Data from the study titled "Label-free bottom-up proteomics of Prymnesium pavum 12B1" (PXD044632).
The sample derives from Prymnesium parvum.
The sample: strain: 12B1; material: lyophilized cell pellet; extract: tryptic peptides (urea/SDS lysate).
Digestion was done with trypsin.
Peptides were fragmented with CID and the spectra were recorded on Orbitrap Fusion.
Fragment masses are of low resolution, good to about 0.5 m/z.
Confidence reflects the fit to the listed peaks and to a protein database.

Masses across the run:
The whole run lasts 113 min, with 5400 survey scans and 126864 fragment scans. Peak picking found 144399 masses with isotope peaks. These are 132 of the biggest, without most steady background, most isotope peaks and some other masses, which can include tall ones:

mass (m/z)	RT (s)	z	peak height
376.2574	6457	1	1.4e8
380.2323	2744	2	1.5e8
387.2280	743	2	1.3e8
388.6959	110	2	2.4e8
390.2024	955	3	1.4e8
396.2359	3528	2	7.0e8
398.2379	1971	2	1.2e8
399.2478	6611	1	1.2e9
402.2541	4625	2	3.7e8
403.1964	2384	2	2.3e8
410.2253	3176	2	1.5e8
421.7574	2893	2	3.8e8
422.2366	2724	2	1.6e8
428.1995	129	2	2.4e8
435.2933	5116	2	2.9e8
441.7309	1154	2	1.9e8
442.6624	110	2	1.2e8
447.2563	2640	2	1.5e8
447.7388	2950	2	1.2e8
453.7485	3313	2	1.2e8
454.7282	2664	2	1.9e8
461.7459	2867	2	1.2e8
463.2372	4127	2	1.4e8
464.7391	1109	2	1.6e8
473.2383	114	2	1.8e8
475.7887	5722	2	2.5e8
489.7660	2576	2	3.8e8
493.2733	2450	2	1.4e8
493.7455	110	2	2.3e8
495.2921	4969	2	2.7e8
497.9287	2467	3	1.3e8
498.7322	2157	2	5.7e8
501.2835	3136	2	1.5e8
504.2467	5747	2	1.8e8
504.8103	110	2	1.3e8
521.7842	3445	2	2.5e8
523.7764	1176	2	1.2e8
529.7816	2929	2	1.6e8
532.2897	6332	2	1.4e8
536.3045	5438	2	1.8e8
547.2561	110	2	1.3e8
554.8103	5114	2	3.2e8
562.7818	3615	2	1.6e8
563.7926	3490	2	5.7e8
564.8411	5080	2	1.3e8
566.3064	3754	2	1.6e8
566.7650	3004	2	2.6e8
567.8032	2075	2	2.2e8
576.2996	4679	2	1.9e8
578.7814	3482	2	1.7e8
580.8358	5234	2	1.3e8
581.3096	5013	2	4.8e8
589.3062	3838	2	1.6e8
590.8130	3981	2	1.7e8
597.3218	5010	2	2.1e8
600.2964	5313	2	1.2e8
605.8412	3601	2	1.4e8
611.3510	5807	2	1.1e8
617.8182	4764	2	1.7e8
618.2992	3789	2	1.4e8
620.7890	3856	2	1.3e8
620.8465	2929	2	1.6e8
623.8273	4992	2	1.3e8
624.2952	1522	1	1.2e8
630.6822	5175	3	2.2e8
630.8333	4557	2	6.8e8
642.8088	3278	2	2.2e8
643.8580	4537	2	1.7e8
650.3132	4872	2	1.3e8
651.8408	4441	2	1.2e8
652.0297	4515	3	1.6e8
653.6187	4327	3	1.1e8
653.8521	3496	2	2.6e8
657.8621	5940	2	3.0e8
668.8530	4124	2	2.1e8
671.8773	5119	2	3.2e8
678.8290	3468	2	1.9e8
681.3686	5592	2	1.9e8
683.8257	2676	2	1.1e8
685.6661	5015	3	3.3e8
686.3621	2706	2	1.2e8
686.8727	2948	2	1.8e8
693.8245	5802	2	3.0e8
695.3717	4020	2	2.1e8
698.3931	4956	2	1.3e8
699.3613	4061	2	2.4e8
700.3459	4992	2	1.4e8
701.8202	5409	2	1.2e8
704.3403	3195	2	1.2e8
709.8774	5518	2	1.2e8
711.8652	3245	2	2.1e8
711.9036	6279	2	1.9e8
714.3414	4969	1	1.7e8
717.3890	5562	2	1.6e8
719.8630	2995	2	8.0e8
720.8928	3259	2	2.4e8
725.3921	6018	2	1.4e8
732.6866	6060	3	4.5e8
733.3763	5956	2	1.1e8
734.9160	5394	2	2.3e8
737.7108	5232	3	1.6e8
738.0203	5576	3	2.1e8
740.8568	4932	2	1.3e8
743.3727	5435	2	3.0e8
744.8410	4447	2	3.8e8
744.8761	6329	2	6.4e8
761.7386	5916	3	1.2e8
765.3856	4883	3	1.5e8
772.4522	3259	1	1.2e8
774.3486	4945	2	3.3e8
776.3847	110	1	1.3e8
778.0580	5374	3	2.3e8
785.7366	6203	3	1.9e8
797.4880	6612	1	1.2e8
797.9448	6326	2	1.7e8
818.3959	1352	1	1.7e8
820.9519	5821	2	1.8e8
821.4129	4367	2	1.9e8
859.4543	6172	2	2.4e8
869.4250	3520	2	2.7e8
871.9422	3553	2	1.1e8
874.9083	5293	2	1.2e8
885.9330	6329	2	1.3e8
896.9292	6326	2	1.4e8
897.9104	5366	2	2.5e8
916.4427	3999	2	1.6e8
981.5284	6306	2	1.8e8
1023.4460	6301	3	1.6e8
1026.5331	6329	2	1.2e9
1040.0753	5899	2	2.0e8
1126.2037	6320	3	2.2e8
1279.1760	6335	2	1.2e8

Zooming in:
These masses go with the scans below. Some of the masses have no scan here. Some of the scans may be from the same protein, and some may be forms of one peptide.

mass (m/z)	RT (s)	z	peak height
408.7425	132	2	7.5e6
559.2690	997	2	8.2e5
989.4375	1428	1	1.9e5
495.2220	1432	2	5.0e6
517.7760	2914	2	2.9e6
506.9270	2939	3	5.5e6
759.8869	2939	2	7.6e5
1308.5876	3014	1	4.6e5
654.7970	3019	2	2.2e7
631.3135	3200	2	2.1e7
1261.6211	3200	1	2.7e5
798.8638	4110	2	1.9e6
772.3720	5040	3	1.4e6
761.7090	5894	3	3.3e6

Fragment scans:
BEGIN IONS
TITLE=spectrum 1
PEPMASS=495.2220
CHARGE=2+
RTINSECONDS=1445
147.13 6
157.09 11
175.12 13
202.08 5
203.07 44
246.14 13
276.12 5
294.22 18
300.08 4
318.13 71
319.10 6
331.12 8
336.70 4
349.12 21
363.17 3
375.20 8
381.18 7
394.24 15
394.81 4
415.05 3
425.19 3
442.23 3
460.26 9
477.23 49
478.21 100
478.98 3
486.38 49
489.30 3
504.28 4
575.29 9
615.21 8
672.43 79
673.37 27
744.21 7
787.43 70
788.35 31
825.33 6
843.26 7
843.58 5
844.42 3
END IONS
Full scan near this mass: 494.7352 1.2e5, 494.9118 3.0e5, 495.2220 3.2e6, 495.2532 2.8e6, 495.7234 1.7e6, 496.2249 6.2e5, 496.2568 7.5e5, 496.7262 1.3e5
Candidate peptides:
1) SDDPAEEVK (0.99)
Protein: Histidine kinase/HSP90-like ATPase domain-containing protein (AB1Y20_016656, A0AB34ICA3)
Matched peaks: {"y1": 147.13, "a2": 175.12, "b2": 203.07, "y2": 246.14, "b3-18": 300.08, "b3": 318.13, "y6^2": 336.70, "y3": 375.20, "y7^2": 394.24, "b4": 415.05, "precursor-18^2": 486.38, "y4": 504.28, "y5": 575.29, "b6": 615.21, "y6": 672.43, "y6 M+1": 673.37, "b7": 744.21, "y7": 787.43, "y7 M+1": 788.35, "b8-18": 825.33, "b8": 843.26}

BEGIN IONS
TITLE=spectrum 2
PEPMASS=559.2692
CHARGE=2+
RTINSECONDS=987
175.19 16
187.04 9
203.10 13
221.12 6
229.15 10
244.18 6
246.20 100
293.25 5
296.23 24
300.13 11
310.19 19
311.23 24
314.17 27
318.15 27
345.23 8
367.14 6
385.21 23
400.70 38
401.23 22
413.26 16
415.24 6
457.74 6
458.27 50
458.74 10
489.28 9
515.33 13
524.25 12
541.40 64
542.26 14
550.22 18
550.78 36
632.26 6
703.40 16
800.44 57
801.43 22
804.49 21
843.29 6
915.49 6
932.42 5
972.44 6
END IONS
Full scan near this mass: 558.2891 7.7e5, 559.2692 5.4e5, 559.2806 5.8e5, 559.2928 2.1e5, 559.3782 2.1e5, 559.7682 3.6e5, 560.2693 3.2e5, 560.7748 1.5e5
Compared with scan 1, this peptide measures about 128.09 Da heavier. Shared peaks include scan 1's b2, b3, b4 and b8. Shifted by that mass, divided by the ion's charge: scan 1's y4 to 632.26 (y5 here), y5 to 703.40 (y6 here), y6 to 800.44 (y7 here), y6^2 to 400.70 (y7^2 here), y7 to 915.49 (y8 here).
Candidate peptides:
1) SDDPAEEVKK (0.99)
Protein: Histidine kinase/HSP90-like ATPase domain-containing protein (AB1Y20_016656, A0AB34ICA3)
Matched peaks: {"a2": 175.19, "b2": 203.10, "b3-18": 300.13, "b3": 318.15, "y7^2": 400.70, "b4": 415.24, "y8^2": 458.27, "precursor-18^2": 550.22, "y5": 632.26, "y6": 703.40, "y7": 800.44, "y7 M+1": 801.43, "b8": 843.29, "y8": 915.49}

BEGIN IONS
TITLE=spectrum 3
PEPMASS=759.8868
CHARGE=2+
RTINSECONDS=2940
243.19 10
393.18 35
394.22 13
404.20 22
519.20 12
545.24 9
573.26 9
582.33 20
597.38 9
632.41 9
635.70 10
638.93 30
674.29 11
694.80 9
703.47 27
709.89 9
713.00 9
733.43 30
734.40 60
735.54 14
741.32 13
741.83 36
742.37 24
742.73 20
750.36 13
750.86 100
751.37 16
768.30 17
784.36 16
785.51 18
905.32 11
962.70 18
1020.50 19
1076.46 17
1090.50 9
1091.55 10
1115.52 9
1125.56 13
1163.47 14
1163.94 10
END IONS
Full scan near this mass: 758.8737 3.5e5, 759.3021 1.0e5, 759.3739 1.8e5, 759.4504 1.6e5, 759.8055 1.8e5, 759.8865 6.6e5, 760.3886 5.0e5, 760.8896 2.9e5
Candidate peptides:
1) ELISNGSDALDKTR (0.99)
Protein: Histidine kinase/HSP90-like ATPase domain-containing protein (AB1Y20_016656, A0AB34ICA3)
Matched peaks: {"b2": 243.19, "y3": 404.20, "y4": 519.20, "y11^2": 582.33, "b6-17": 597.38, "y5": 632.41, "y12^2": 638.93, "y6": 703.47, "precursor-18^2": 750.86, "y8": 905.32, "y10": 1076.46, "b11": 1115.52, "y11": 1163.47}

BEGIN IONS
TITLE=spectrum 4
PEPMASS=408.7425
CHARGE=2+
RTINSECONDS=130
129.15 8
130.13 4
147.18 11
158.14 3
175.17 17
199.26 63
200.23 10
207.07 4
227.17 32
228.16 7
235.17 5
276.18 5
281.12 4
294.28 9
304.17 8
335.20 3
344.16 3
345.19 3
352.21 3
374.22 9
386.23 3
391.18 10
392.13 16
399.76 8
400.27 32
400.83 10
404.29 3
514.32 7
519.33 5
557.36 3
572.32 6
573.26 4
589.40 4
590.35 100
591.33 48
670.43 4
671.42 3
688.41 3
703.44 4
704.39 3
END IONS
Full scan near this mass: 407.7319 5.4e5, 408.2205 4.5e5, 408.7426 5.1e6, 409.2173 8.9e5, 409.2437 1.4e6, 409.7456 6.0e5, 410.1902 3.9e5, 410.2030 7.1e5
Candidate peptides:
1) LIADKEK (0.99)
Protein: Histidine kinase/HSP90-like ATPase domain-containing protein (AB1Y20_016656, A0AB34ICA3)
Matched peaks: {"y1-18": 129.15, "y1": 147.18, "a2": 199.26, "b2": 227.17, "y2": 276.18, "y6^2": 352.21, "y3-18": 386.23, "precursor-18^2": 399.76, "y3": 404.29, "y4": 519.33, "y5-18": 572.32, "y5": 590.35, "y5 M+1": 591.33, "b6": 670.43, "y6": 703.44}

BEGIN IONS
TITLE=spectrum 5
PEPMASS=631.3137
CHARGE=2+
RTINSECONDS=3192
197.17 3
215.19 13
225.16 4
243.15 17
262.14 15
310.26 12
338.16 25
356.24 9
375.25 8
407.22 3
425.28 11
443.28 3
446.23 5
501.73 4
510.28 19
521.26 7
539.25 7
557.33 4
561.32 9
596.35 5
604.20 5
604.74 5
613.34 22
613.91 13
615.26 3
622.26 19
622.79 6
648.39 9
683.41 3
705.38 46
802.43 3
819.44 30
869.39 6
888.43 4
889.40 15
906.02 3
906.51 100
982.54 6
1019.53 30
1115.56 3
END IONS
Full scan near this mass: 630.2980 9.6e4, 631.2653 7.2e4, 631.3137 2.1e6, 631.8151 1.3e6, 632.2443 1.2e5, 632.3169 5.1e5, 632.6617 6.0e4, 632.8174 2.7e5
Against scan 3, the neutral mass is about 257.15 Da lighter. The peaks in common include that scan's b2. Shifted by that mass: scan 3's y4 to 262.14 (y2 here), y5 to 375.25 (y3 here), y6 to 446.23 (y4 here), y8 to 648.39 (y6 here), y10 to 819.44 (y8 here).
Candidate peptides:
1) ELISNGSDALDK (0.99)
Protein: Histidine kinase/HSP90-like ATPase domain-containing protein (AB1Y20_016656, A0AB34ICA3)
Matched peaks: {"a2": 215.19, "b2-18": 225.16, "b2": 243.15, "y2": 262.14, "b3-18": 338.16, "b3": 356.24, "y3": 375.25, "b4-18": 425.28, "b4": 443.28, "y4": 446.23, "y10^2": 510.28, "b5-18": 539.25, "b5": 557.33, "y5": 561.32, "b6-18": 596.35, "precursor-18^2": 622.26, "y6": 648.39, "b7-18": 683.41, "y7": 705.38, "y8-17": 802.43, "y8": 819.44, "b9-18": 869.39, "y9-18": 888.43, "y9-17": 889.40, "y9": 906.51, "b10-18": 982.54, "y10": 1019.53}

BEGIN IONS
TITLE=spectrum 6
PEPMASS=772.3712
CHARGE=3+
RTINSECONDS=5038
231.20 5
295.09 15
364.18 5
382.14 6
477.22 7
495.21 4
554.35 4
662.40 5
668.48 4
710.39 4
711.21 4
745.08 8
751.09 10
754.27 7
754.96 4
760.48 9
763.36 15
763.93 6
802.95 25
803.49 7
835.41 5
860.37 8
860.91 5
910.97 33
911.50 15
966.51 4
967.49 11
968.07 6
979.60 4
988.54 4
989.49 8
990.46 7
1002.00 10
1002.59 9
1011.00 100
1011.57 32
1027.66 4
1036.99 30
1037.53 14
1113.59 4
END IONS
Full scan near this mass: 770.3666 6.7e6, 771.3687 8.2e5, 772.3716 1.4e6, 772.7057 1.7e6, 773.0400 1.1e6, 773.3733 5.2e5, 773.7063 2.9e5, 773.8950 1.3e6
Candidate peptides:
1) FM[Oxidation]SLTDPSVLGEGETAKLEM[Oxidation]K (0.90)
Protein: Histidine kinase/HSP90-like ATPase domain-containing protein (AB1Y20_016656, A0AB34ICA3)
Matched peaks: {"b2": 295.09, "b3-18": 364.18, "b3": 382.14, "b4-18": 477.22, "b4": 495.21, "b10^2": 554.35, "y14^2": 754.27, "y15^2": 802.95, "y16^2": 860.37, "y17^2": 910.97, "a9": 966.51, "y18^2": 967.49, "y19-18^2": 1002.00, "y19^2": 1011.00}

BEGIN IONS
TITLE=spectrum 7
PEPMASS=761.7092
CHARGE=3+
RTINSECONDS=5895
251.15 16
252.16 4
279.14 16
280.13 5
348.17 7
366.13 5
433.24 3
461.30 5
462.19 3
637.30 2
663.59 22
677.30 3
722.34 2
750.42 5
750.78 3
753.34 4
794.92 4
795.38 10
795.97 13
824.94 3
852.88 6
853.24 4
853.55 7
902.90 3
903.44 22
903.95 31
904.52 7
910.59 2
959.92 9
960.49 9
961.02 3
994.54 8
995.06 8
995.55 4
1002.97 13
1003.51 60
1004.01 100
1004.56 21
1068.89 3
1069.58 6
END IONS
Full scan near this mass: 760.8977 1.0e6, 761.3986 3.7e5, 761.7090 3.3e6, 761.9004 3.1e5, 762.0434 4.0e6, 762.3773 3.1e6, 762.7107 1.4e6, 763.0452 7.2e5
Candidate peptides:
1) FMSLTDPSVLGEGETAKLEMK (0.90)
Protein: Histidine kinase/HSP90-like ATPase domain-containing protein (AB1Y20_016656, A0AB34ICA3)
Matched peaks: {"a2": 251.15, "b2": 279.14, "b3": 366.13, "b4-18": 461.30, "b6-18": 677.30, "y15^2": 795.38, "y17^2": 903.44, "y18^2": 959.92, "b9-18": 960.49, "y19^2": 1002.97}

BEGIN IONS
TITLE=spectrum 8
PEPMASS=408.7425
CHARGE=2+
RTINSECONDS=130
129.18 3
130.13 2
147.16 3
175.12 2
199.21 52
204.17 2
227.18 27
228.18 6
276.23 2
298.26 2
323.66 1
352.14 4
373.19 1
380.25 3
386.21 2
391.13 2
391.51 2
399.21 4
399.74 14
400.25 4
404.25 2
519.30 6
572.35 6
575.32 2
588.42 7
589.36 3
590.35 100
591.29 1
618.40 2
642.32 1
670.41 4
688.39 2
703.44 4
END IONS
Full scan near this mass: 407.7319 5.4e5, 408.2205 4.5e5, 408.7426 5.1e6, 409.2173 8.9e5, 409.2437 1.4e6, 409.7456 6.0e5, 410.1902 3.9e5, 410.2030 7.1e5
Same precursor as scan 4 and at about the same time. Recurring here: scan 4's b6, y1, y2, y3, y4, y5, y6 and y6^2.
Candidate peptides:
1) LIADKEK (0.99)
Protein: Histidine kinase/HSP90-like ATPase domain-containing protein (AB1Y20_016656, A0AB34ICA3)
Matched peaks: {"y1-18": 129.18, "y1": 147.16, "a2": 199.21, "b2": 227.18, "y2": 276.23, "b3": 298.26, "y6^2": 352.14, "y3-18": 386.21, "precursor-18^2": 399.74, "y3": 404.25, "y4": 519.30, "y5-18": 572.35, "y5": 590.35, "y5 M+1": 591.29, "b6": 670.41, "y6": 703.44}

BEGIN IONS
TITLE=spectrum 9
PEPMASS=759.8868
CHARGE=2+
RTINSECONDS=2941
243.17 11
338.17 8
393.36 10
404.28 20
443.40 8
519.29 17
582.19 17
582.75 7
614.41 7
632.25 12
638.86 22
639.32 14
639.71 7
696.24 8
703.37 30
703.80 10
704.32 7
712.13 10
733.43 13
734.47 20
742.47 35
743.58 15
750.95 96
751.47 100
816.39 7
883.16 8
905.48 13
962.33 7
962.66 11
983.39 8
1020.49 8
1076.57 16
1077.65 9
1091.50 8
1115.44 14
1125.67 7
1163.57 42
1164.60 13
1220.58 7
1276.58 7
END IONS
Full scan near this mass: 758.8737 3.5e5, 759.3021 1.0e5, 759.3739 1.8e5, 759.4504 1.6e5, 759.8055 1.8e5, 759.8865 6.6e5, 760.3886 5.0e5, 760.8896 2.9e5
The same precursor as scan 3 and at about the same time. The peaks in common include that scan's y4, y5, y6, y8, y10, y11, y11^2 and y12^2.
Candidate peptides:
1) ELISNGSDALDKTR (0.99)
Protein: Histidine kinase/HSP90-like ATPase domain-containing protein (AB1Y20_016656, A0AB34ICA3)
Matched peaks: {"b2": 243.17, "b3-18": 338.17, "y3": 404.28, "b4": 443.40, "y4": 519.29, "y11^2": 582.19, "y5": 632.25, "y12^2": 638.86, "y6": 703.37, "precursor-18^2": 750.95, "b8": 816.39, "y8": 905.48, "y9": 962.66, "b10-17": 983.39, "y10": 1076.57, "y10 M+1": 1077.65, "b11": 1115.44, "y11": 1163.57, "y11 M+1": 1164.60, "y12": 1276.58}

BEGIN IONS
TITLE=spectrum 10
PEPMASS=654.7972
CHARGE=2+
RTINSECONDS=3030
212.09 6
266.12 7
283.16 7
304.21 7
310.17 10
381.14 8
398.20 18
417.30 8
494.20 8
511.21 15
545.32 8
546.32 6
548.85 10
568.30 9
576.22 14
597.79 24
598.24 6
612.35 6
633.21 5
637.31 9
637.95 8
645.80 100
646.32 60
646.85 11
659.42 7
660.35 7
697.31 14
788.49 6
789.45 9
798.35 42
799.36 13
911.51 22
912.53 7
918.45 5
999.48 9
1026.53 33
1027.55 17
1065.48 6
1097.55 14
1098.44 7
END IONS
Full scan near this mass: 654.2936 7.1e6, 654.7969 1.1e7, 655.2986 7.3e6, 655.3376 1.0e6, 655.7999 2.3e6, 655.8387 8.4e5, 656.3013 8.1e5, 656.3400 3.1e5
Candidate peptides:
1) NPADITEEEYK (0.99)
Protein: Histidine kinase/HSP90-like ATPase domain-containing protein (AB1Y20_016656, A0AB34ICA3)
Matched peaks: {"b2": 212.09, "b3-17": 266.12, "b3": 283.16, "y2": 310.17, "b4-17": 381.14, "b4": 398.20, "b5-17": 494.20, "b5": 511.21, "y4": 568.30, "y10^2": 597.79, "b6": 612.35, "precursor-18^2": 645.80, "y5": 697.31, "y6": 798.35, "y6 M+1": 799.36, "y7": 911.51, "y7 M+1": 912.53, "b9": 999.48, "y8": 1026.53, "y8 M+1": 1027.55, "y9": 1097.55, "y9 M+1": 1098.44}

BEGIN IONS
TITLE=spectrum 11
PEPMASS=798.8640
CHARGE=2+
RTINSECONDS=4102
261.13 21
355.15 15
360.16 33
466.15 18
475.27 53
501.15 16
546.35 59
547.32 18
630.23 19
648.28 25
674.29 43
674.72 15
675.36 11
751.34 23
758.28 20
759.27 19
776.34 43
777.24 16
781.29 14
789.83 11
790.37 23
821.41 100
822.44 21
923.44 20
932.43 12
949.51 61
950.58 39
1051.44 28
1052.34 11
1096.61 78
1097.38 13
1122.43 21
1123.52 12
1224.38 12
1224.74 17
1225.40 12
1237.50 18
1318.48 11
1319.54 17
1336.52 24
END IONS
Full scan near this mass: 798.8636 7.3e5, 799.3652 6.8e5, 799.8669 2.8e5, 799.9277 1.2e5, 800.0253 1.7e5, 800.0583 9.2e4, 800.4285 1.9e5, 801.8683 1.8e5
Candidate peptides:
1) GEGEQFQFQADVNK (0.99)
Protein: Histidine kinase/HSP90-like ATPase domain-containing protein (AB1Y20_016656, A0AB34ICA3)
Matched peaks: {"y2": 261.13, "b4-18": 355.15, "y3": 360.16, "y4": 475.27, "b5": 501.15, "y5": 546.35, "y5 M+1": 547.32, "b6-18": 630.23, "b6": 648.28, "y6": 674.29, "b7-18": 758.28, "b7": 776.34, "b7 M+1": 777.24, "precursor-18^2": 789.83, "y7": 821.41, "y7 M+1": 822.44, "b8": 923.44, "y8-17": 932.43, "y8": 949.51, "y8 M+1": 950.58, "b9": 1051.44, "b9 M+1": 1052.34, "y9": 1096.61, "b10": 1122.43, "b10 M+1": 1123.52, "y10": 1224.74, "b11": 1237.50, "b12-18": 1318.48, "b12-17": 1319.54, "b12": 1336.52}

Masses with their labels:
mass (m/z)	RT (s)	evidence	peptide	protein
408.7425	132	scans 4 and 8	LIADKEK	Histidine kinase/HSP90-like ATPase domain-containing protein (A0AB34ICA3)
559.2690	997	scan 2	SDDPAEEVKK	Histidine kinase/HSP90-like ATPase domain-containing protein (A0AB34ICA3)
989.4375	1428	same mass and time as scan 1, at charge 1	SDDPAEEVK	Histidine kinase/HSP90-like ATPase domain-containing protein (A0AB34ICA3)
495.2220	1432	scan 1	SDDPAEEVK	Histidine kinase/HSP90-like ATPase domain-containing protein (A0AB34ICA3)
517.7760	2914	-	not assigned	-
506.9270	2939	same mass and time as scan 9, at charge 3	ELISNGSDALDKTR	Histidine kinase/HSP90-like ATPase domain-containing protein (A0AB34ICA3)
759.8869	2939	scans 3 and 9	ELISNGSDALDKTR	Histidine kinase/HSP90-like ATPase domain-containing protein (A0AB34ICA3)
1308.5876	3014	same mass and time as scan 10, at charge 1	NPADITEEEYK	Histidine kinase/HSP90-like ATPase domain-containing protein (A0AB34ICA3)
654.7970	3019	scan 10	NPADITEEEYK	Histidine kinase/HSP90-like ATPase domain-containing protein (A0AB34ICA3)
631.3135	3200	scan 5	ELISNGSDALDK	Histidine kinase/HSP90-like ATPase domain-containing protein (A0AB34ICA3)
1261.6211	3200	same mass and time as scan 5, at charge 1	ELISNGSDALDK	Histidine kinase/HSP90-like ATPase domain-containing protein (A0AB34ICA3)
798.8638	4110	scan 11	GEGEQFQFQADVNK	Histidine kinase/HSP90-like ATPase domain-containing protein (A0AB34ICA3)
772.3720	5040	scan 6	FM[Oxidation]SLTDPSVLGEGETAKLEM[Oxidation]K	Histidine kinase/HSP90-like ATPase domain-containing protein (A0AB34ICA3)
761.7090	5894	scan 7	FMSLTDPSVLGEGETAKLEMK	Histidine kinase/HSP90-like ATPase domain-containing protein (A0AB34ICA3)

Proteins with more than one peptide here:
- Scans 1, 2, 3, 4, 5, 6, 7, 8, 9, 10 and 11: 8 peptides of Histidine kinase/HSP90-like ATPase domain-containing protein (AB1Y20_016656, A0AB34ICA3). These scans cover residues 36-59, 78-119 and 323-333 of its 789 residues.